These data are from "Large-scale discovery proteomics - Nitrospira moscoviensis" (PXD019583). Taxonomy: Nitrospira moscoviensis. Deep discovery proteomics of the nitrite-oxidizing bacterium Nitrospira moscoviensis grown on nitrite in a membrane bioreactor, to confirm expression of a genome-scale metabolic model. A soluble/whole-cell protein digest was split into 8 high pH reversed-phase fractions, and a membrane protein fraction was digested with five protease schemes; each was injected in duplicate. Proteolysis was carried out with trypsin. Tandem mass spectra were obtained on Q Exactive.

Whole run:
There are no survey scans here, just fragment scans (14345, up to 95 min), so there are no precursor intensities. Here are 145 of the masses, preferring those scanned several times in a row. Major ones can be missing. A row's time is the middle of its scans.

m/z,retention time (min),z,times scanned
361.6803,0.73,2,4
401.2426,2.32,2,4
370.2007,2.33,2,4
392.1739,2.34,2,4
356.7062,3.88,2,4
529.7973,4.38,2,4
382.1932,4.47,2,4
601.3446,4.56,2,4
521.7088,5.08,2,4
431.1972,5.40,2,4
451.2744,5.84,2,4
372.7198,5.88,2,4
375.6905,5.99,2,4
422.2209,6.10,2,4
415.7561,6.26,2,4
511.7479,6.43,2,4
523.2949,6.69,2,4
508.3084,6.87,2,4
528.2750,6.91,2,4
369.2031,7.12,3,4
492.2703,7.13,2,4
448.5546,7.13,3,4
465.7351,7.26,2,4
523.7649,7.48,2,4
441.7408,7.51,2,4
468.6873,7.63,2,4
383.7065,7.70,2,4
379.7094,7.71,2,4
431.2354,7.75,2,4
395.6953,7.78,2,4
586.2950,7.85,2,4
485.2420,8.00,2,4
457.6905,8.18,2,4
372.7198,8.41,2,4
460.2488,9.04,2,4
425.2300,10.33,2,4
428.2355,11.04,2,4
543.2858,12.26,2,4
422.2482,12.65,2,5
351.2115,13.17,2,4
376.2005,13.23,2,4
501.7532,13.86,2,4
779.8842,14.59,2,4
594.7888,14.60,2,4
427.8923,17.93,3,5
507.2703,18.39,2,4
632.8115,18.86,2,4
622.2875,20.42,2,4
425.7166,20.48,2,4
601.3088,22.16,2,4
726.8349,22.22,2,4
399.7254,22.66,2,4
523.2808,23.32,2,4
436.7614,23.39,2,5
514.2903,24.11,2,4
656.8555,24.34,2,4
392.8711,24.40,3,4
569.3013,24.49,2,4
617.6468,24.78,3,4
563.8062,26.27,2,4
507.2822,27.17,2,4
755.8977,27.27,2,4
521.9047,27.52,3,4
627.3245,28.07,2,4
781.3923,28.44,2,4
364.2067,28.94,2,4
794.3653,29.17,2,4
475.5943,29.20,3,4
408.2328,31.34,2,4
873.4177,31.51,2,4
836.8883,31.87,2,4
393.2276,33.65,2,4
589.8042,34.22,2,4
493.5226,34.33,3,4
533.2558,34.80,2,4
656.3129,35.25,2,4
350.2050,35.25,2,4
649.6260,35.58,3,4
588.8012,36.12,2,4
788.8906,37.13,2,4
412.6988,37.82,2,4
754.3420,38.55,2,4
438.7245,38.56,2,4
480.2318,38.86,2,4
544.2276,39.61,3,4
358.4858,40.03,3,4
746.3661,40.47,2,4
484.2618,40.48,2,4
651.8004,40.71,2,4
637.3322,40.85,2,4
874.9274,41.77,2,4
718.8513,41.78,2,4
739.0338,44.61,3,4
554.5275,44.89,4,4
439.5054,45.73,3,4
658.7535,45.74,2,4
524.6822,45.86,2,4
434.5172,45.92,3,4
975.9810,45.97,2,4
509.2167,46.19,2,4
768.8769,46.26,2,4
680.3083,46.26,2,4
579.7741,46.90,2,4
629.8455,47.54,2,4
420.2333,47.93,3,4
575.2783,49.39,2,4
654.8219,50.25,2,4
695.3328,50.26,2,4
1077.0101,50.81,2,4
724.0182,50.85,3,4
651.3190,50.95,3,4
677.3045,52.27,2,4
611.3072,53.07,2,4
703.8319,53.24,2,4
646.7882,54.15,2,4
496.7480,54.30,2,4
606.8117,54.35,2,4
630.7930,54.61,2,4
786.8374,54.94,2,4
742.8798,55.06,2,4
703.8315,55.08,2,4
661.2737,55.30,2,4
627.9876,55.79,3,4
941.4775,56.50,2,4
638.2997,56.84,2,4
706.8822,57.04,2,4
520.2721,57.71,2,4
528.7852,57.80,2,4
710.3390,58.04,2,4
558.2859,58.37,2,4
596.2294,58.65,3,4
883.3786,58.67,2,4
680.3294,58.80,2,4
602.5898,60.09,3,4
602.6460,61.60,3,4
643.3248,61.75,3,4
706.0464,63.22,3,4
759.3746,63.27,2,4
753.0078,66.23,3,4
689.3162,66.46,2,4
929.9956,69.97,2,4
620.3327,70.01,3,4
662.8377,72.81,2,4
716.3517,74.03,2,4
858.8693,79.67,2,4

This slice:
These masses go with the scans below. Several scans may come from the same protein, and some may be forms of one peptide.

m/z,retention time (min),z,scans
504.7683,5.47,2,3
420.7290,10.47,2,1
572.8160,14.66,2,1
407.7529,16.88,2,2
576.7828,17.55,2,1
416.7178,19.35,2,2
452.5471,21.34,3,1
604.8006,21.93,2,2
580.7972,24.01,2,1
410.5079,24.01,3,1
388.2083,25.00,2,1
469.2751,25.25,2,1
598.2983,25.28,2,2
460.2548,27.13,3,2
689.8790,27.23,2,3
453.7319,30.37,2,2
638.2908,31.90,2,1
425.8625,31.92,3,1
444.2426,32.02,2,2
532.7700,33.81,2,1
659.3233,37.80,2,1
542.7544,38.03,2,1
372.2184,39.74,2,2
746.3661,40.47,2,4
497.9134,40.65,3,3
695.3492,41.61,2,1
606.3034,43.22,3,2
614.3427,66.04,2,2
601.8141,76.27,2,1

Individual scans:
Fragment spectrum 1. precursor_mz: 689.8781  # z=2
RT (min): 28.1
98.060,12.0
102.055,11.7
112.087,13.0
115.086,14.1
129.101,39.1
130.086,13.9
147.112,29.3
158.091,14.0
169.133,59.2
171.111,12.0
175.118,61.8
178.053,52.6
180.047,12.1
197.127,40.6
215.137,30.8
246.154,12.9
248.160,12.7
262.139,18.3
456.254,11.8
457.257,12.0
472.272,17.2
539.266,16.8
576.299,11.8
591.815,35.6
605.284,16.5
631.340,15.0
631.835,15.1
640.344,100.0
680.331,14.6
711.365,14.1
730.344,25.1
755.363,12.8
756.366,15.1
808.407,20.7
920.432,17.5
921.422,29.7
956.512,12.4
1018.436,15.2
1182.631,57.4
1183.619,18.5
Peptide: VPPEELNKPLDK - 90%
From: Putative Acriflavine resistance protein A (NITMOv2_2411, A0A0K2GCZ0)
Interpreted peaks: 102.055 [Imm-E]; 129.101 [y(1)-H2O]; 130.086 [y(1)-NH3]; 147.112 [y(1)]; 169.133 [a(2)]; 197.127 [b(2)]; 262.139 [y(2)]; 472.272 [y(4)]; 591.815 [y(10)(2+)]; 631.340 [y(11)-H2O(2+)]; 631.835 [y(11)-NH3(2+)]; 640.344 [y(11)(2+)]; 711.365 [int. PEELNK]; 1182.631 [y(10)]

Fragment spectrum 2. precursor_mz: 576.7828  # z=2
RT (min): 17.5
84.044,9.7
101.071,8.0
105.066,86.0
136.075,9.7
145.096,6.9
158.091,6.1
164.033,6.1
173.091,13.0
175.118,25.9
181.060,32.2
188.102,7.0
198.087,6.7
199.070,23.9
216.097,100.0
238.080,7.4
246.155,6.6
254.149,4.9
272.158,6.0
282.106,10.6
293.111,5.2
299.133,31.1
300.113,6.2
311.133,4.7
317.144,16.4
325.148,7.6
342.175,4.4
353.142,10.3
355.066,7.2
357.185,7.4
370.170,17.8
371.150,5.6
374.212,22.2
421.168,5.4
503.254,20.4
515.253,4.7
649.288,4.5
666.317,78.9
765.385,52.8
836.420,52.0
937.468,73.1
Peptide: SQTAVYEQAR - 99%
From: SGNH hydrolase-type esterase domain-containing protein (NITMOv2_0347, A0A0K2G773)
Interpreted peaks: 84.044 [Imm-E-H2O]; 101.071 [Imm-Q]; 136.075 [Imm-Y]; 145.096 [int. TA-CO]; 158.091 [y(1)-NH3]; 173.091 [int. TA]; 175.118 [y(1)]; 188.102 [a(2)]; 198.087 [b(2)-H2O]; 199.070 [b(2)-NH3]; 216.097 [b(2)]; 246.155 [y(2)]; 254.149 [int. TAV-H2O]; 272.158 [int. TAV]; 293.111 [int. YE]; 299.133 [b(3)-H2O]; 317.144 [b(3)]; 325.148 [y(5)-NH3(2+)]; 357.185 [y(3)-NH3]; 370.170 [b(4)-H2O]; 371.150 [b(4)-NH3]; 374.212 [y(3)]; 421.168 [int. YEQ]; 503.254 [y(4)]; 649.288 [y(5)-NH3]; 666.317 [y(5)]; 765.385 [y(6)]; 836.420 [y(7)]; 937.468 [y(8)]

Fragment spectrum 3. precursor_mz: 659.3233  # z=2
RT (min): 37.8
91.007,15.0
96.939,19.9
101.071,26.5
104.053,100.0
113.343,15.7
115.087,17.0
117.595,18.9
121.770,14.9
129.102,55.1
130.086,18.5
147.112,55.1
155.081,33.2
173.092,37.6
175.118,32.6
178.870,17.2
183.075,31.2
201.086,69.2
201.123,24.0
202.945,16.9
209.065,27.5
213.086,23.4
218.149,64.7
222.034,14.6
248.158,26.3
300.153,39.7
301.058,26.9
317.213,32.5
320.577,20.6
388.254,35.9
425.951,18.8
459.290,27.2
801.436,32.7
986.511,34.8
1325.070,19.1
Peptide: EAMGQDNLAAVAK - 99%
From: Phosphoribosyl-ATP pyrophosphohydrolase (NITMOv2_0416, A0A0K2G8C6)
Interpreted peaks: 101.071 [Imm-Q]; 104.053 [Imm-M]; 129.102 [y(1)-H2O]; 130.086 [y(1)-NH3]; 147.112 [y(1)]; 173.092 [a(2)]; 183.075 [b(2)-H2O]; 201.086 [b(2)]; 201.123 [y(2)-NH3]; 218.149 [y(2)]; 317.213 [y(3)]; 388.254 [y(4)]; 459.290 [y(5)]; 801.436 [y(8)]

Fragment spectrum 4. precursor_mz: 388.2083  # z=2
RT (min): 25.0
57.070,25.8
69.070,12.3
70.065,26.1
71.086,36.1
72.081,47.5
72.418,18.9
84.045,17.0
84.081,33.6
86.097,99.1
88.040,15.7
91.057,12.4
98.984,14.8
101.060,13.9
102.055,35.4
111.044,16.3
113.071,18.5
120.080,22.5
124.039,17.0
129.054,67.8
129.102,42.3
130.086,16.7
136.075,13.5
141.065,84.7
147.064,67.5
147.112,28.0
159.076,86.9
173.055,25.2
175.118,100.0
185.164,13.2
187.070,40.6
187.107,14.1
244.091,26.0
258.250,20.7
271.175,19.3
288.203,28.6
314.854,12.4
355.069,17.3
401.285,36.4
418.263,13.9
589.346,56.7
Peptide: GEGMILR - 99%
From: Protein argonaute (NITMOv2_3729, A0A0K2GGQ5)
Interpreted peaks: 84.045 [Imm-E-H2O]; 86.097 [Imm-L/I]; 102.055 [Imm-E]; 159.076 [a(2)]; 175.118 [y(1)]; 187.070 [b(2)]; 244.091 [b(3)]; 271.175 [y(2)-NH3]; 288.203 [y(2)]; 401.285 [y(3)]; 589.346 [y(5)]

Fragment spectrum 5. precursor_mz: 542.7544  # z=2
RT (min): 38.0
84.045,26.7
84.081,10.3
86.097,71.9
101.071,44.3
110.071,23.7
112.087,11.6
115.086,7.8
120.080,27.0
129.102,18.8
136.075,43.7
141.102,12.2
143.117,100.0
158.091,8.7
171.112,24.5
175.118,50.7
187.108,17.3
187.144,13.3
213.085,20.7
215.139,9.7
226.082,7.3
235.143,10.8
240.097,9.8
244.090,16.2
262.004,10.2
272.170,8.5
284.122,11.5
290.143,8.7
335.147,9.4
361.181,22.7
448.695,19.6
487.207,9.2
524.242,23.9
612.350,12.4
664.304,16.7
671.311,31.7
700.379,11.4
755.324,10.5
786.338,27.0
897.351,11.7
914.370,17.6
Peptide: AVQDFYADR - 99%
From: Putative Helicase (NITMOv2_3343, A0A0K2GFK9)
Interpreted peaks: 84.045 [Imm-Q-NH3]; 101.071 [Imm-Q]; 112.087 [Imm-R-NH3]; 120.080 [Imm-F]; 136.075 [Imm-Y]; 143.117 [a(2)]; 158.091 [y(1)-NH3]; 171.112 [b(2)]; 175.118 [y(1)]; 244.090 [int. QD]; 290.143 [y(2)]; 361.181 [y(3)]; 448.695 [y(7)-H2O(2+)]; 524.242 [y(4)]; 671.311 [y(5)]; 786.338 [y(6)]

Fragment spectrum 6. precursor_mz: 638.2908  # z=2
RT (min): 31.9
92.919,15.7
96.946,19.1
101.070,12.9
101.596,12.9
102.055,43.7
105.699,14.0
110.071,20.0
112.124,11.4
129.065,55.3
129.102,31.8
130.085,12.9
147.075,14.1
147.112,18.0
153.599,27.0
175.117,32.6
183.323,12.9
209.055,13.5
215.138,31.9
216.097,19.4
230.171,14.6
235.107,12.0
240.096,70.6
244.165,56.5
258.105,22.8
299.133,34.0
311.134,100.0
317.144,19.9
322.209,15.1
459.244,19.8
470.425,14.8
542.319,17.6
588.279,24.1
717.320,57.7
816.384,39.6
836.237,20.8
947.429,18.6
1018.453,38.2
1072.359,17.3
Peptide: EQAMVEEFHR - 99%
From: Phosphoribosyl-ATP pyrophosphohydrolase (NITMOv2_0416, A0A0K2G8C6)
Interpreted peaks: 101.070 [Imm-Q]; 102.055 [a(1)]; 110.071 [Imm-H]; 175.117 [y(1)]; 240.096 [b(2)-H2O]; 258.105 [b(2)]; 311.134 [b(3)-H2O]; 459.244 [y(3)]; 588.279 [y(4)]; 717.320 [y(5)]; 816.384 [y(6)]; 947.429 [y(7)]; 1018.453 [y(8)]

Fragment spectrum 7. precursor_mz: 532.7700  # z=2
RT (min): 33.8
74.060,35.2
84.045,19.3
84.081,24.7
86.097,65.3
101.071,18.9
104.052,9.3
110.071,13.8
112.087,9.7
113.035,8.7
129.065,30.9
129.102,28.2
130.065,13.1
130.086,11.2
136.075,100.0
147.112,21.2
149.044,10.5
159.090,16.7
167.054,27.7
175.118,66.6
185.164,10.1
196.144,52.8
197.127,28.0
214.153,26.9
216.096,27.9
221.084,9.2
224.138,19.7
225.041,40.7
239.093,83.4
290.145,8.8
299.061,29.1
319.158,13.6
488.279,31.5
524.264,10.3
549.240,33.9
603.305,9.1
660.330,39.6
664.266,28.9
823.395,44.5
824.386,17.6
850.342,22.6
Peptide: QLYGDAIER - 99%
From: Putative Helicase (NITMOv2_3343, A0A0K2GFK9)
Interpreted peaks: 84.045 [Imm-E-H2O]; 86.097 [Imm-L/I]; 101.071 [a(1)]; 112.087 [Imm-R-NH3]; 136.075 [Imm-Y]; 175.118 [y(1)]; 214.153 [a(2)]; 224.138 [b(2)-H2O]; 488.279 [y(4)]; 524.264 [precursor-NH3(2+)]; 603.305 [y(5)]; 660.330 [y(6)]; 823.395 [y(7)]

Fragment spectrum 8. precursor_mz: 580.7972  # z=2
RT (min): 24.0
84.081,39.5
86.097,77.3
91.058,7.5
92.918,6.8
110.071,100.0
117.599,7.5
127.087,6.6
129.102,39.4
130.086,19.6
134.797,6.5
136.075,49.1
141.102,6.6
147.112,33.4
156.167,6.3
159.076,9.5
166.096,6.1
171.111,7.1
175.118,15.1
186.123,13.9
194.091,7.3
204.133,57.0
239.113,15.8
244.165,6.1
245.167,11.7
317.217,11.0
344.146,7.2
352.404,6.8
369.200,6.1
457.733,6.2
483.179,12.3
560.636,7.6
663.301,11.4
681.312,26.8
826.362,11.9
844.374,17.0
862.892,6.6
Peptide: HTDEVVYIGK - 99%
From: Lipoprotein (NITMOv2_1259, A0A0K2GAQ7)
Interpreted peaks: 84.081 [Imm-K-NH3]; 86.097 [Imm-L/I]; 110.071 [Imm-H]; 129.102 [y(1)-H2O]; 130.086 [y(1)-NH3]; 136.075 [Imm-Y]; 147.112 [y(1)]; 171.111 [int. IG]; 186.123 [y(2)-H2O]; 204.133 [y(2)]; 239.113 [b(2)]; 317.217 [y(3)]; 483.179 [b(4)]; 663.301 [b(6)-H2O]; 681.312 [b(6)]; 826.362 [b(7)-H2O]; 844.374 [b(7)]

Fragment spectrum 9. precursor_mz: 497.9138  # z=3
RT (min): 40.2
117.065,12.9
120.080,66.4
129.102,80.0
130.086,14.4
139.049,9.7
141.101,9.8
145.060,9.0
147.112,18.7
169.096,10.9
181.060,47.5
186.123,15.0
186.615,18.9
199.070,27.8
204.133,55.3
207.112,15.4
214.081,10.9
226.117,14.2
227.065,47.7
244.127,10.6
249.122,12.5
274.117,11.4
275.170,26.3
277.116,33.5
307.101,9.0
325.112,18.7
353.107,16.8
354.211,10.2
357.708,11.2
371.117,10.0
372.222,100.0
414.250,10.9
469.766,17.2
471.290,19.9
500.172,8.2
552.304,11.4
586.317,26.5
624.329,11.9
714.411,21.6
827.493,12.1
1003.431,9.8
Peptide: EDGSFEIKDVPAGK - 99%
From: Rhamnogalacturonan lyase domain-containing protein (NITMOv2_3655, A0A0K2GHF5)
Interpreted peaks: 117.065 [int. GS-CO]; 120.080 [Imm-F]; 129.102 [y(1)-H2O]; 130.086 [y(1)-NH3]; 141.101 [int. PA-CO]; 145.060 [int. GS]; 147.112 [y(1)]; 169.096 [int. PA]; 186.123 [y(2)-H2O]; 186.615 [y(4)(2+)]; 204.133 [y(2)]; 226.117 [int. PAG]; 227.065 [b(2)-H2O]; 244.127 [int. KD]; 249.122 [int. FE-CO]; 275.170 [y(3)]; 277.116 [int. FE]; 354.211 [y(4)-H2O]; 357.708 [y(7)(2+)]; 371.117 [b(4)-H2O]; 372.222 [y(4)]; 414.250 [y(8)(2+)]; 469.766 [y(9)-H2O(2+)]; 471.290 [y(5)]; 552.304 [y(10)(2+)]; 586.317 [y(6)]; 624.329 [y(12)(2+)]; 714.411 [y(7)]; 827.493 [y(8)]; 1003.431 [b(9)-H2O]

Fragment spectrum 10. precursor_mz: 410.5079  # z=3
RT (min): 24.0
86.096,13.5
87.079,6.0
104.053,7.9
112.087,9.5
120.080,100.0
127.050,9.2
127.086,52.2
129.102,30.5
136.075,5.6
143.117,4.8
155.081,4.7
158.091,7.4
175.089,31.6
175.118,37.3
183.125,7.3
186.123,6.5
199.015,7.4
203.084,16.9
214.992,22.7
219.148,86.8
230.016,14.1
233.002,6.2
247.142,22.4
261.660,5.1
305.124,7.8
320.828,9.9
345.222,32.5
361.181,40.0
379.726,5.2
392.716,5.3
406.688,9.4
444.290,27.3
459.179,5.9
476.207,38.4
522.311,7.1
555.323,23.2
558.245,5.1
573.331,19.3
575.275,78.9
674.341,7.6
Peptide: none found

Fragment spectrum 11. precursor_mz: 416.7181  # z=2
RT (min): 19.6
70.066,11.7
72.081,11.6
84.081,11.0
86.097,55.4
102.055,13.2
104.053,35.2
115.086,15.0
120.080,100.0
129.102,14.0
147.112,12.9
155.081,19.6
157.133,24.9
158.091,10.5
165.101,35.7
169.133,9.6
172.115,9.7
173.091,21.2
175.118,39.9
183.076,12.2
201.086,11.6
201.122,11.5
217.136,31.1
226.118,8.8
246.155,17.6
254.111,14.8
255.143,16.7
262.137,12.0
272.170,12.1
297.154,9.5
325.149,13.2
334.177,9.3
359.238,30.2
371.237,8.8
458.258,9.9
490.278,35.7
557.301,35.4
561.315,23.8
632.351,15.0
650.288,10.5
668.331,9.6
Peptide: EAAAMLAR - 99%
From: HEAT repeat domain-containing protein (NITMOv2_4497, A0A0K2GIV6)
Interpreted peaks: 86.097 [Imm-L/I]; 102.055 [a(1)]; 104.053 [Imm-M]; 158.091 [y(1)-NH3]; 173.091 [a(2)]; 175.118 [y(1)]; 183.076 [b(2)-H2O]; 201.086 [b(2)]; 246.155 [y(2)]; 254.111 [b(3)-H2O]; 325.149 [b(4)-H2O]; 359.238 [y(3)]; 490.278 [y(4)]; 561.315 [y(5)]; 632.351 [y(6)]

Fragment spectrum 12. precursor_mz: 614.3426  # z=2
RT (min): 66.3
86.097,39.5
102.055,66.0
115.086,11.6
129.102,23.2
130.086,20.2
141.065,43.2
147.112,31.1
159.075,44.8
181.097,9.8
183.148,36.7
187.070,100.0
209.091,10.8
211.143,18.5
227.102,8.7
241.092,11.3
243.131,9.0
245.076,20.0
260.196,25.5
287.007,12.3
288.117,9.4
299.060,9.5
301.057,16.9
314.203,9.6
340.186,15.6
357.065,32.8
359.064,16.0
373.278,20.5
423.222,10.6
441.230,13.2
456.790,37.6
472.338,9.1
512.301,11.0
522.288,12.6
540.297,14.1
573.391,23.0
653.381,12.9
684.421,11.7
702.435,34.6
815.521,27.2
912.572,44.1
Peptide: ADEPLETVLLK - 99%
From: Uncharacterized protein (NITMOv2_0793, A0A0K2G8E1)
Interpreted peaks: 86.097 [Imm-L/I]; 102.055 [Imm-E]; 129.102 [y(1)-H2O]; 130.086 [y(1)-NH3]; 147.112 [y(1)]; 159.075 [a(2)]; 183.148 [int. PL-CO]; 187.070 [b(2)]; 209.091 [int. EP-H2O]; 211.143 [int. PL]; 227.102 [int. EP]; 243.131 [int. LE]; 245.076 [int. DE]; 260.196 [y(2)]; 288.117 [a(3)]; 314.203 [int. TVL]; 340.186 [int. EPL]; 373.278 [y(3)]; 441.230 [int. PLET]; 456.790 [y(8)(2+)]; 512.301 [y(9)-H2O(2+)]; 540.297 [int. PLETV]; 573.391 [y(5)]; 653.381 [int. PLETVL]; 684.421 [y(6)-H2O]; 702.435 [y(6)]; 815.521 [y(7)]; 912.572 [y(8)]

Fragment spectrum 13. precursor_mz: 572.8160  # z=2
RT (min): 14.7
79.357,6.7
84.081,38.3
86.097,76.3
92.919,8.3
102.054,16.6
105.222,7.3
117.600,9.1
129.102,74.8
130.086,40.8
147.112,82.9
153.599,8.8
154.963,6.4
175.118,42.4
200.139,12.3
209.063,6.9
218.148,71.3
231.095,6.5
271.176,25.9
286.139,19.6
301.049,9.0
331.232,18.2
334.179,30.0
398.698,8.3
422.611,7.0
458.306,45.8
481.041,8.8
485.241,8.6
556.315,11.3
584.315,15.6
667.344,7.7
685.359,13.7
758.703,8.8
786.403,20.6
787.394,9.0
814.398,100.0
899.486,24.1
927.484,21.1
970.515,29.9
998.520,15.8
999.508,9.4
Peptide: REAQVTELAK - 99%
From: Lipoprotein-releasing system, transmembrane protein LolC (lolC, A0A0K2GDK8)
Interpreted peaks: 84.081 [Imm-K-NH3]; 86.097 [Imm-L/I]; 102.054 [Imm-E]; 129.102 [y(1)-H2O]; 130.086 [y(1)-NH3]; 147.112 [y(1)]; 200.139 [y(2)-H2O]; 218.148 [y(2)]; 231.095 [int. TE]; 331.232 [y(3)]; 334.179 [b(6)-H2O(2+)]; 398.698 [b(7)-H2O(2+)]; 485.241 [b(4)]; 556.315 [a(5)]; 584.315 [b(5)]; 667.344 [b(6)-H2O]; 685.359 [b(6)]; 786.403 [a(7)]; 814.398 [b(7)]; 899.486 [a(8)]; 927.484 [b(8)]; 970.515 [y(9)-H2O]; 998.520 [b(9)]

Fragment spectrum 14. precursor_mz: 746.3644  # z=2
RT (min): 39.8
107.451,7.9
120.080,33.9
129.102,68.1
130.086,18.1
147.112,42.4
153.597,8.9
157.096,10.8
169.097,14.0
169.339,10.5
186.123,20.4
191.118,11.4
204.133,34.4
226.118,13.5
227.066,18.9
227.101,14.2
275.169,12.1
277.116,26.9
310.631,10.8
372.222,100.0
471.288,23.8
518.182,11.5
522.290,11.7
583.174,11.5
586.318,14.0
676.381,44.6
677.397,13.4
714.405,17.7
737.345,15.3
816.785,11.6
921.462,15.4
Same neutral mass as scan 9, at another charge and at about the same time. Shared peaks include scan 9's y(1), y(2), y(3), y(4), y(5), y(6) and y(7).
Peptide: EDGSFEIKDVPAGK - 99%
From: Rhamnogalacturonan lyase domain-containing protein (NITMOv2_3655, A0A0K2GHF5)
Interpreted peaks: 120.080 [Imm-F]; 129.102 [y(1)-H2O]; 130.086 [y(1)-NH3]; 147.112 [y(1)]; 169.097 [int. PA]; 186.123 [y(2)-H2O]; 204.133 [y(2)]; 226.118 [int. PAG]; 227.066 [b(2)-H2O]; 275.169 [y(3)]; 277.116 [int. FE]; 372.222 [y(4)]; 471.288 [y(5)]; 518.182 [b(5)-H2O]; 586.318 [y(6)]; 714.405 [y(7)]

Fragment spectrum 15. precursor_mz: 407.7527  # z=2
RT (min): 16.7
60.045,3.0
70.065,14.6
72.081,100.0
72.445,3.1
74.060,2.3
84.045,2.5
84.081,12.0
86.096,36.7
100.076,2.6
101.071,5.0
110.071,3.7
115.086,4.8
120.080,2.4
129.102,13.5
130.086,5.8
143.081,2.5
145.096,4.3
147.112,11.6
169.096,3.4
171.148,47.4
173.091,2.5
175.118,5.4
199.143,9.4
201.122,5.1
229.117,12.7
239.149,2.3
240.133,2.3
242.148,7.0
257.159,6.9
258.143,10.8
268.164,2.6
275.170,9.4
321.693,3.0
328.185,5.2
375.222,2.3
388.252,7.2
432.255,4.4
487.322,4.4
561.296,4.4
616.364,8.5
Peptide: VVEVIQK - 99%
From: Small ribosomal subunit protein uS17 (rpsQ, A0A0K2G9L5)
Interpreted peaks: 72.081 [Imm-V]; 84.045 [Imm-E-H2O]; 84.081 [Imm-K-NH3]; 86.096 [Imm-L/I]; 101.071 [Imm-Q]; 129.102 [y(1)-H2O]; 130.086 [y(1)-NH3]; 147.112 [y(1)]; 171.148 [a(2)]; 199.143 [b(2)]; 201.122 [int. VE-CO]; 229.117 [int. VE]; 242.148 [int. IQ]; 257.159 [y(2)-H2O]; 258.143 [y(2)-NH3]; 275.170 [y(2)]; 328.185 [b(3)]; 388.252 [y(3)]; 487.322 [y(4)]; 616.364 [y(5)]

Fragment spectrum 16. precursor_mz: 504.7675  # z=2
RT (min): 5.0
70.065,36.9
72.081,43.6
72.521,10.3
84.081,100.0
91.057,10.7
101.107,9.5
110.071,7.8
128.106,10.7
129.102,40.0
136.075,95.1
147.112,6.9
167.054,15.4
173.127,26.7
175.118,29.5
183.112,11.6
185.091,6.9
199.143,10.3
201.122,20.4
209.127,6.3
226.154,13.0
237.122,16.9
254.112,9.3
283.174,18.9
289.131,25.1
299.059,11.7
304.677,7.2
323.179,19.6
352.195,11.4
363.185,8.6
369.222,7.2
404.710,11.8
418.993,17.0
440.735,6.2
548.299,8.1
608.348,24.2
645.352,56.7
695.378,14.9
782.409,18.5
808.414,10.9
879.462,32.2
Peptide: VTYPGKSEK - 99%
From: Rhamnogalacturonan lyase domain-containing protein (NITMOv2_3655, A0A0K2GHF5)
Interpreted peaks: 70.065 [Imm-P]; 72.081 [Imm-V]; 84.081 [Imm-K-NH3]; 101.107 [Imm-K]; 129.102 [y(1)-H2O]; 136.075 [Imm-Y]; 147.112 [y(1)]; 173.127 [a(2)]; 183.112 [b(2)-H2O]; 201.122 [b(2)]; 283.174 [int. PGK]; 323.179 [y(6)(2+)]; 363.185 [y(3)]; 404.710 [y(7)(2+)]; 548.299 [y(5)]; 645.352 [y(6)]; 808.414 [y(7)]
Further peaks fit a co-eluting peptide: KPSSPAAPPR (2+), giving 175.118 [y(1)]; 226.154 [b(2)]; 369.222 [y(3)]; 608.348 [y(6)]; 695.378 [y(7)]; 782.409 [y(8)]; 879.462 [y(9)]

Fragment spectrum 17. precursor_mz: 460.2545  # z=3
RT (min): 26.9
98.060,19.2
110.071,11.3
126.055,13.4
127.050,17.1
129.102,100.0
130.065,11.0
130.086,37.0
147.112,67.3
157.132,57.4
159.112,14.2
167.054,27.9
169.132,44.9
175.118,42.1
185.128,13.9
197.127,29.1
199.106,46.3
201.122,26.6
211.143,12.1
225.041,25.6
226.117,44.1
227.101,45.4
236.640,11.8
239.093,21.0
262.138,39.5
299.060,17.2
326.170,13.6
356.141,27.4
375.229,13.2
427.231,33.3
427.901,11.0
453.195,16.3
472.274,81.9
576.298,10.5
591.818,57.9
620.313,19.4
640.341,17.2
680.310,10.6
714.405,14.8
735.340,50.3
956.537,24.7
Same neutral mass as scan 1, in a different charge state. Shared peaks include scan 1's b(2), y(1), y(2), y(4), y(10)(2+) and y(11)(2+).
Peptide: VPPEELNKPLDK - 99%
From: Putative Acriflavine resistance protein A (NITMOv2_2411, A0A0K2GCZ0)
Interpreted peaks: 129.102 [y(1)-H2O]; 130.086 [y(1)-NH3]; 147.112 [y(1)]; 169.132 [a(2)]; 197.127 [b(2)]; 236.640 [y(4)(2+)]; 262.138 [y(2)]; 326.170 [int. PLD]; 356.141 [int. PEE]; 427.231 [y(11)(3+)]; 453.195 [int. PPEE]; 472.274 [y(4)]; 591.818 [y(10)(2+)]; 640.341 [y(11)(2+)]; 714.405 [y(6)]; 956.537 [y(8)]

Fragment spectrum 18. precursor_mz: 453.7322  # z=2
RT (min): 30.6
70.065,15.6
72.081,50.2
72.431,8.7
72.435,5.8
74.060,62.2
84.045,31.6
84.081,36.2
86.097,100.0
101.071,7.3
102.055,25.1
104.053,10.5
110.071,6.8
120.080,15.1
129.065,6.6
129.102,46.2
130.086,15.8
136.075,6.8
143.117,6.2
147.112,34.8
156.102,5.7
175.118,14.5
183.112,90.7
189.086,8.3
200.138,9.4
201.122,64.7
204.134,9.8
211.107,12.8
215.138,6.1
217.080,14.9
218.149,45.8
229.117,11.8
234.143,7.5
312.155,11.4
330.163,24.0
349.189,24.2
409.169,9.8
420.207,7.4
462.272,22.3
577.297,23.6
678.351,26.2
Peptide: EVTDLMAK - 99%
From: Uncharacterized protein (NITMOv2_0040, A0A0K2G6L0)
Interpreted peaks: 72.081 [Imm-V]; 74.060 [Imm-T]; 84.045 [Imm-E-H2O]; 84.081 [Imm-K-NH3]; 86.097 [Imm-L/I]; 102.055 [a(1)]; 104.053 [Imm-M]; 129.102 [y(1)-H2O]; 130.086 [y(1)-NH3]; 147.112 [y(1)]; 189.086 [int. TD-CO]; 200.138 [y(2)-H2O]; 201.122 [a(2)]; 211.107 [b(2)-H2O]; 217.080 [int. TD]; 218.149 [y(2)]; 229.117 [b(2)]; 312.155 [b(3)-H2O]; 330.163 [b(3)]; 349.189 [y(3)]; 462.272 [y(4)]; 577.297 [y(5)]; 678.351 [y(6)]

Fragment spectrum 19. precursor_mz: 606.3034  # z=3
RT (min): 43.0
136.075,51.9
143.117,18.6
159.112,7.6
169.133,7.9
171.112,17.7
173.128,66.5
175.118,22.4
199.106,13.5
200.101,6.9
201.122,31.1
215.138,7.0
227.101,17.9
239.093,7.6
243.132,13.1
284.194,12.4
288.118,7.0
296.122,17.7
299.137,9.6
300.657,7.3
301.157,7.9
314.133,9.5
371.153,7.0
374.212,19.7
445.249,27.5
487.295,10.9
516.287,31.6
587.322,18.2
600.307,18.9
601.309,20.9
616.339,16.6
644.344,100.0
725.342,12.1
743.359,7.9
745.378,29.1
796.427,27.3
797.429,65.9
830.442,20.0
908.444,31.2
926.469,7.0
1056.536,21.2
Peptide: TVASEATTPESVGAAAAQR - 99%
From: Lipoprotein (NITMOv2_0841, A0A0K2G8H7)
Interpreted peaks: 143.117 [int. VA-CO]; 171.112 [int. VA]; 173.128 [a(2)]; 175.118 [y(1)]; 199.106 [int. TP]; 200.101 [int. AQ]; 201.122 [b(2)]; 227.101 [int. PE]; 288.118 [int. ASE]; 296.122 [int. PES-H2O]; 314.133 [int. PES]; 374.212 [y(3)]; 445.249 [y(4)]; 516.287 [y(5)]; 587.322 [y(6)]; 644.344 [y(7)]; 743.359 [b(8)-H2O]; 830.442 [y(9)]; 1056.536 [y(11)]
Further peaks fit a co-eluting peptide: AAYYEEAGALR (2+), giving 487.295 [y(5)]; 616.339 [y(6)]; 745.378 [y(7)]; 908.444 [y(8)]

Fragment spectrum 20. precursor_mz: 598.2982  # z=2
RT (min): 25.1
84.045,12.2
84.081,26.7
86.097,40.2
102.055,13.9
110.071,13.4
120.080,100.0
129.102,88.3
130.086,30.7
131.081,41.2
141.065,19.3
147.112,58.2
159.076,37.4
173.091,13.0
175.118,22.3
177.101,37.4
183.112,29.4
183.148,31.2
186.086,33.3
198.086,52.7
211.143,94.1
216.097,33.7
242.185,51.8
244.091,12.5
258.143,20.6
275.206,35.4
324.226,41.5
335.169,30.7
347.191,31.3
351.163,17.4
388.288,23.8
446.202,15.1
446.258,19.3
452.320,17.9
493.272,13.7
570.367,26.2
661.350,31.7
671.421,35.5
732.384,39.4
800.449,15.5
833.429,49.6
Peptide: ASGFTASQVAEK - 99%
From: Uncharacterized protein (NITMOv2_3415, A0A0K2GGR2)
Interpreted peaks: 84.045 [Imm-E-H2O]; 84.081 [Imm-K-NH3]; 102.055 [Imm-E]; 120.080 [Imm-F]; 129.102 [y(1)-H2O]; 130.086 [y(1)-NH3]; 131.081 [a(2)]; 141.065 [b(2)-H2O]; 147.112 [y(1)]; 159.076 [b(2)]; 173.091 [int. TA]; 198.086 [b(3)-H2O]; 216.097 [b(3)]; 258.143 [y(2)-H2O]; 347.191 [y(3)]; 446.202 [b(5)-H2O]; 446.258 [y(4)]; 661.350 [y(6)]; 732.384 [y(7)]; 833.429 [y(8)]

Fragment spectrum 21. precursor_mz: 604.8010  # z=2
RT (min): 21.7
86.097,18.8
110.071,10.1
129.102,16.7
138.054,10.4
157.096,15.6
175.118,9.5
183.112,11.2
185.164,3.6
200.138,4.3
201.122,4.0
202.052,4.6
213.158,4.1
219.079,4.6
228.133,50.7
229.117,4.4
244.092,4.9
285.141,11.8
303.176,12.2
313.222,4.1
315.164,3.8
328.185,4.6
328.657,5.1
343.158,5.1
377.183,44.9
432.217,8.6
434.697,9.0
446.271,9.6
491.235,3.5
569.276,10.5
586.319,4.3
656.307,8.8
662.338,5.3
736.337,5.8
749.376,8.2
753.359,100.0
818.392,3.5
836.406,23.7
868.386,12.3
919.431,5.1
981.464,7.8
Peptide: AGVLDPSHEAGR - 99%
From: Uncharacterized protein (NITMOv2_2378, A0A0K2GCW5)
Interpreted peaks: 86.097 [Imm-L/I]; 110.071 [Imm-H]; 175.118 [y(1)]; 185.164 [int. VL-CO]; 200.138 [a(3)]; 201.122 [int. LD-CO]; 213.158 [int. VL]; 228.133 [b(3)]; 229.117 [int. LD]; 303.176 [y(3)]; 328.185 [int. VLD]; 328.657 [y(6)(2+)]; 377.183 [y(7)(2+)]; 432.217 [y(4)]; 434.697 [y(8)(2+)]; 491.235 [y(9)(2+)]; 569.276 [y(5)]; 656.307 [y(6)]; 736.337 [y(7)-NH3]; 753.359 [y(7)]; 868.386 [y(8)]; 981.464 [y(9)]
Further peaks fit a co-eluting peptide: GVAM(+15.99)SSTDGLTR (2+), giving 157.096 [b(2)]; 446.271 [y(4)]; 662.338 [y(6)]; 749.376 [y(7)]; 836.406 [y(8)]

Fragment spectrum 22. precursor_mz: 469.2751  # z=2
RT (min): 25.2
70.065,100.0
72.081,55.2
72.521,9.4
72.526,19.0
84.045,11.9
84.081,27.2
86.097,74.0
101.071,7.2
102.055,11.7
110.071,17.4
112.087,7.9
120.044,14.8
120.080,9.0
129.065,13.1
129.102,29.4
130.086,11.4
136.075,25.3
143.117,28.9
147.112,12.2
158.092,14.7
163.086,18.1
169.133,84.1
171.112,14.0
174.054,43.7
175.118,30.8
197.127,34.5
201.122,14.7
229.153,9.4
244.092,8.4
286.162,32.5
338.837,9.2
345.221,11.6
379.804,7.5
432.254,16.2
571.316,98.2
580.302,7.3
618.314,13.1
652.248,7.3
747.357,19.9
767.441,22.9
Peptide: VAPVPEAVR - 95%
From: Putative Type IV pilus assembly protein PilP (NITMOv2_1245, A0A0K2G9P4)
Interpreted peaks: 70.065 [Imm-P]; 72.081 [Imm-V]; 84.045 [Imm-E-H2O]; 102.055 [Imm-E]; 112.087 [Imm-R-NH3]; 143.117 [a(2)]; 158.092 [y(1)-NH3]; 169.133 [int. PV-CO]; 171.112 [b(2)]; 175.118 [y(1)]; 197.127 [int. PV]; 286.162 [y(5)(2+)]; 345.221 [y(3)]; 571.316 [y(5)]; 767.441 [y(7)]

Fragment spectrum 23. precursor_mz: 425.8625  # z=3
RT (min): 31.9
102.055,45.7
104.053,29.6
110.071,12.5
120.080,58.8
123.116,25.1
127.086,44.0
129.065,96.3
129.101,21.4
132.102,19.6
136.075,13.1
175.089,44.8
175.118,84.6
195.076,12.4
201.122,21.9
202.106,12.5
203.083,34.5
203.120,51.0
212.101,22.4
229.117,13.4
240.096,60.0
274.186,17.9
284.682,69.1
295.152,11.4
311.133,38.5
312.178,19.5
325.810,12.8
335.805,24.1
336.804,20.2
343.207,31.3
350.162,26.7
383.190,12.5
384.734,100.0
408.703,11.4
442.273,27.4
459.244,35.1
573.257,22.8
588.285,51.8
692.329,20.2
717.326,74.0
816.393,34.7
Same neutral mass as scan 6, in a different charge state and at about the same time. Recurring here: scan 6's y(1), y(3), y(4), y(5) and y(6).
Peptide: EQAMVEEFHR - 99%
From: Phosphoribosyl-ATP pyrophosphohydrolase (NITMOv2_0416, A0A0K2G8C6)
Interpreted peaks: 102.055 [a(1)]; 104.053 [Imm-M]; 110.071 [Imm-H]; 120.080 [Imm-F]; 175.089 [int. AM-CO]; 175.118 [y(1)]; 201.122 [int. VE-CO]; 203.083 [int. AM]; 229.117 [int. VE]; 240.096 [b(2)-H2O]; 295.152 [y(2)-NH3]; 311.133 [b(3)-H2O]; 312.178 [y(2)]; 350.162 [y(5)-H2O(2+)]; 408.703 [y(6)(2+)]; 459.244 [y(3)]; 588.285 [y(4)]; 717.326 [y(5)]; 816.393 [y(6)]

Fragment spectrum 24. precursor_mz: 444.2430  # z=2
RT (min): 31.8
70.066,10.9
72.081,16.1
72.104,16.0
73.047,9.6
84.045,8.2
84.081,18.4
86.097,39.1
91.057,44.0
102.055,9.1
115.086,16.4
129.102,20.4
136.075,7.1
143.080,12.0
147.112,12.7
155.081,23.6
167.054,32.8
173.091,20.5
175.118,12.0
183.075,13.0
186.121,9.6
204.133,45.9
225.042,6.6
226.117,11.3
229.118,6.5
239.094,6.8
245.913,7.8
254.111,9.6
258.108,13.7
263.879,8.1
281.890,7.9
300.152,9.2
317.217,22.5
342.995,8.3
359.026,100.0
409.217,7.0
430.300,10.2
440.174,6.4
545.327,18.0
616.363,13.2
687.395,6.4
Peptide: EAAADLLGK - 99%
From: HEAT repeat domain-containing protein (NITMOv2_4497, A0A0K2GIV6)
Interpreted peaks: 84.045 [Imm-E-H2O]; 84.081 [Imm-K-NH3]; 86.097 [Imm-L/I]; 102.055 [a(1)]; 129.102 [y(1)-H2O]; 147.112 [y(1)]; 173.091 [a(2)]; 183.075 [b(2)-H2O]; 186.121 [y(2)-H2O]; 204.133 [y(2)]; 254.111 [b(3)-H2O]; 258.108 [int. AAD]; 300.152 [int. ADL]; 317.217 [y(3)]; 430.300 [y(4)]; 440.174 [b(5)-H2O]; 545.327 [y(5)]; 616.363 [y(6)]; 687.395 [y(7)]

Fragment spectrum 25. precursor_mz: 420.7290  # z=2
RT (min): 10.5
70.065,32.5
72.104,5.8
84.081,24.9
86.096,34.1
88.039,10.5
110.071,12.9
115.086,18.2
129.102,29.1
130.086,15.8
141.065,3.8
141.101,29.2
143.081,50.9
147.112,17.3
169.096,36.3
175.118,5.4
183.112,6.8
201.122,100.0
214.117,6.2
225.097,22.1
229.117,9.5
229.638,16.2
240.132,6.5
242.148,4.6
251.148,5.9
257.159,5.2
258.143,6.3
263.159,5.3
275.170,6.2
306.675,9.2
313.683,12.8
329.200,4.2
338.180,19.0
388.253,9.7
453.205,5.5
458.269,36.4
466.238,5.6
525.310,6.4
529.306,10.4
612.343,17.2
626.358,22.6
Peptide: DLSHLQK - 99%
From: Putative Cell division protein DivIVA (NITMOv2_0633, A0A0K2G888)
Interpreted peaks: 84.081 [Imm-K-NH3]; 86.096 [Imm-L/I]; 88.039 [a(1)]; 110.071 [Imm-H]; 129.102 [y(1)-H2O]; 130.086 [y(1)-NH3]; 147.112 [y(1)]; 201.122 [a(2)]; 229.117 [b(2)]; 257.159 [y(2)-H2O]; 258.143 [y(2)-NH3]; 263.159 [y(4)(2+)]; 275.170 [y(2)]; 306.675 [y(5)(2+)]; 338.180 [int. LSH]; 388.253 [y(3)]; 453.205 [b(4)]; 466.238 [int. SHLQ]; 525.310 [y(4)]; 612.343 [y(5)]
Further peaks fit a co-eluting peptide: AAAPAPVSR (2+), giving 143.081 [b(2)]; 175.118 [y(1)]; 214.117 [b(3)]; 458.269 [y(4)]; 529.306 [y(5)]; 626.358 [y(6)]

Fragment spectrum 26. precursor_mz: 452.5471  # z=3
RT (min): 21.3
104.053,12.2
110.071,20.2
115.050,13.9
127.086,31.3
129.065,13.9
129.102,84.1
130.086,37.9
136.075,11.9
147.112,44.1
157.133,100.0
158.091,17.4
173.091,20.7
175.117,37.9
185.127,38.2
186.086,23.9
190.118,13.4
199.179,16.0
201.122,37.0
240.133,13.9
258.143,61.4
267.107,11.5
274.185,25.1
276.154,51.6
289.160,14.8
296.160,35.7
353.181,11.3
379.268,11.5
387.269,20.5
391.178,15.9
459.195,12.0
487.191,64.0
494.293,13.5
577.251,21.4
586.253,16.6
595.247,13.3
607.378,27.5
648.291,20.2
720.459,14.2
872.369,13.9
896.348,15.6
Peptide: LAGGGGASHAWDEK - 90%
From: SGNH hydrolase-type esterase domain-containing protein (NITMOv2_0347, A0A0K2G773)
Interpreted peaks: 110.071 [Imm-H]; 129.102 [y(1)-H2O]; 130.086 [y(1)-NH3]; 147.112 [y(1)]; 157.133 [a(2)]; 185.127 [b(2)]; 186.086 [int. AGG]; 258.143 [y(2)-H2O]; 276.154 [y(2)]; 391.178 [y(3)]; 577.251 [y(4)]; 586.253 [y(12)(2+)]; 648.291 [y(5)]; 872.369 [y(7)]

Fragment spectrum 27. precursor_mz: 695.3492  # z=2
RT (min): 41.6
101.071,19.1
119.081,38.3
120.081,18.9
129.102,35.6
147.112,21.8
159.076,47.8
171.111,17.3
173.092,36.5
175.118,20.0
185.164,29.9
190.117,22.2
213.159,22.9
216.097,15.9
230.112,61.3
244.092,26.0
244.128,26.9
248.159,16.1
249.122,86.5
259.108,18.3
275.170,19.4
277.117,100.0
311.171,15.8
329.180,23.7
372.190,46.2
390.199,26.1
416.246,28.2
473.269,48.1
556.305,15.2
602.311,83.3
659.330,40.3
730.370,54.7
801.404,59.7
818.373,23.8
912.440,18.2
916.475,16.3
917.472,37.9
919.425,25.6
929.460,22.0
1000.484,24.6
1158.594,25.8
Peptide: EFLAQAAGEGPATK - 99%
From: UDP-N-acetylglucosamine--N-acetylmuramyl-(pentapeptide) pyrophosphoryl-undecaprenol N-acetylglucosamine transferase (murG, A0A0K2G7X5)
Interpreted peaks: 101.071 [Imm-Q]; 120.081 [Imm-F]; 129.102 [y(1)-H2O]; 147.112 [y(1)]; 173.092 [int. AT]; 244.092 [int. GEG]; 248.159 [y(2)]; 249.122 [a(2)]; 259.108 [b(2)-H2O]; 277.117 [b(2)]; 372.190 [b(3)-H2O]; 390.199 [b(3)]; 416.246 [y(4)]; 473.269 [y(5)]; 602.311 [y(6)]; 659.330 [y(7)]; 730.370 [y(8)]; 801.404 [y(9)]; 912.440 [y(10)-NH3]; 929.460 [y(10)]

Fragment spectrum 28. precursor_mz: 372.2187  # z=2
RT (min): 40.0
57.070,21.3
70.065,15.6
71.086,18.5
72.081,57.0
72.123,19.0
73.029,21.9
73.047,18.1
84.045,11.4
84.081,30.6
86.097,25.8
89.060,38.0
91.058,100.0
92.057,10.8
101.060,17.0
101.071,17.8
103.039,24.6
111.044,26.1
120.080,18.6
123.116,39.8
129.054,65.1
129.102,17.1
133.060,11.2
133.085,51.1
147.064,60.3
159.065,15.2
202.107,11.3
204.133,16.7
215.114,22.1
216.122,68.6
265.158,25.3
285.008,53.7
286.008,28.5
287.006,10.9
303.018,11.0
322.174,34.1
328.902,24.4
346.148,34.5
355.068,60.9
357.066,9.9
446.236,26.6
Peptide: unassigned

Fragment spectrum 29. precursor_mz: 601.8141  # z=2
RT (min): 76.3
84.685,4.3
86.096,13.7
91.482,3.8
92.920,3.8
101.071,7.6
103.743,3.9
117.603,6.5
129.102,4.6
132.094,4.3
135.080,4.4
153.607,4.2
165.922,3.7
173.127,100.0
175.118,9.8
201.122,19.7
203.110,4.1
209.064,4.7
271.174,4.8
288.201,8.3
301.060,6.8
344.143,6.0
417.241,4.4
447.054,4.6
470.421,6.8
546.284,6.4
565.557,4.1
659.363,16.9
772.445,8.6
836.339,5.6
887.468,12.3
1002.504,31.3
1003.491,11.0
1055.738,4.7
Peptide: TVDDIIEELR - 99%
From: Sulfate adenylyltransferase subunit 2 (cysD, A0A0K2G762)
Interpreted peaks: 86.096 [Imm-L/I]; 173.127 [a(2)]; 175.118 [y(1)]; 201.122 [b(2)]; 271.174 [y(2)-NH3]; 288.201 [y(2)]; 344.143 [int. DDI]; 417.241 [y(3)]; 546.284 [y(4)]; 659.363 [y(5)]; 772.445 [y(6)]; 887.468 [y(7)]; 1002.504 [y(8)]

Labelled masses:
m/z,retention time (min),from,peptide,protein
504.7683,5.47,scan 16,VTYPGKSEK,Rhamnogalacturonan lyase domain-containing protein (A0A0K2GHF5)
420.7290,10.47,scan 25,DLSHLQK,Putative Cell division protein DivIVA (A0A0K2G888)
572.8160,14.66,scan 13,REAQVTELAK,lolC
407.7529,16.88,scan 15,VVEVIQK,rpsQ
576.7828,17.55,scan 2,SQTAVYEQAR,SGNH hydrolase-type esterase domain-containing protein (A0A0K2G773)
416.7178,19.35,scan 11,EAAAMLAR,HEAT repeat domain-containing protein (A0A0K2GIV6)
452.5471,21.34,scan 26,LAGGGGASHAWDEK,SGNH hydrolase-type esterase domain-containing protein (A0A0K2G773)
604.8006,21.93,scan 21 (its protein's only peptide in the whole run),AGVLDPSHEAGR,Uncharacterized protein (A0A0K2GCW5) (rests on one peptide)
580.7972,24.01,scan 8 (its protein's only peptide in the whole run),HTDEVVYIGK,Lipoprotein (A0A0K2GAQ7) (rests on one peptide)
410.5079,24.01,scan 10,no label,-
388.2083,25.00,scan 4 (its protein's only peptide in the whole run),GEGMILR,Protein argonaute (A0A0K2GGQ5) (rests on one peptide)
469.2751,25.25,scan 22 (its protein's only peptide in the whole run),VAPVPEAVR,Putative Type IV pilus assembly protein PilP (A0A0K2G9P4) (rests on one peptide)
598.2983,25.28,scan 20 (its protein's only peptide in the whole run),ASGFTASQVAEK,Uncharacterized protein (A0A0K2GGR2) (rests on one peptide)
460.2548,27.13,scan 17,VPPEELNKPLDK,Putative Acriflavine resistance protein A (A0A0K2GCZ0)
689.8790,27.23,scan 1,VPPEELNKPLDK,Putative Acriflavine resistance protein A (A0A0K2GCZ0)
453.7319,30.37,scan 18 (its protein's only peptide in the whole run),EVTDLMAK,Uncharacterized protein (A0A0K2G6L0) (rests on one peptide)
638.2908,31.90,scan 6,EQAMVEEFHR,Phosphoribosyl-ATP pyrophosphohydrolase (A0A0K2G8C6)
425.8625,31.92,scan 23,EQAMVEEFHR,Phosphoribosyl-ATP pyrophosphohydrolase (A0A0K2G8C6)
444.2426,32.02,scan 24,EAAADLLGK,HEAT repeat domain-containing protein (A0A0K2GIV6)
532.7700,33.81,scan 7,QLYGDAIER,Putative Helicase (A0A0K2GFK9)
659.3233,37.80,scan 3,EAMGQDNLAAVAK,Phosphoribosyl-ATP pyrophosphohydrolase (A0A0K2G8C6)
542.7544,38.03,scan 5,AVQDFYADR,Putative Helicase (A0A0K2GFK9)
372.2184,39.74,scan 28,no label,-
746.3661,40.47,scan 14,EDGSFEIKDVPAGK,Rhamnogalacturonan lyase domain-containing protein (A0A0K2GHF5)
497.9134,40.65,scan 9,EDGSFEIKDVPAGK,Rhamnogalacturonan lyase domain-containing protein (A0A0K2GHF5)
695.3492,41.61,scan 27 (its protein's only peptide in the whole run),EFLAQAAGEGPATK,murG (rests on one peptide)
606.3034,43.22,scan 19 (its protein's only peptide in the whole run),TVASEATTPESVGAAAAQR,Lipoprotein (A0A0K2G8H7) (rests on one peptide)
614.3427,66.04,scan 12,ADEPLETVLLK,Uncharacterized protein (A0A0K2G8E1)
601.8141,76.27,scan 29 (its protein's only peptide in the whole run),TVDDIIEELR,cysD (rests on one peptide)

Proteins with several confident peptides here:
- Scans 2 and 26: 2 peptides of SGNH hydrolase-type esterase domain-containing protein (NITMOv2_0347, A0A0K2G773). These scans cover residues 242-255 and 322-331 of its 397 residues.
- Scans 3, 6 and 23: 2 peptides of Phosphoribosyl-ATP pyrophosphohydrolase (NITMOv2_0416, A0A0K2G8C6). These scans cover residues 4-13 and 47-59 of its 143 residues.
- Scans 5 and 7: 2 peptides of Putative Helicase (NITMOv2_3343, A0A0K2GFK9). These scans cover residues 159-167 and 856-864 of its 1244 residues.
- Scans 9, 14 and 16: 2 peptides of Rhamnogalacturonan lyase domain-containing protein (NITMOv2_3655, A0A0K2GHF5). These scans cover residues 34-42 and 217-230 of its 265 residues.
- Scans 11 and 24: 2 peptides of HEAT repeat domain-containing protein (NITMOv2_4497, A0A0K2GIV6). These scans cover residues 53-60 and 243-251 of its 365 residues.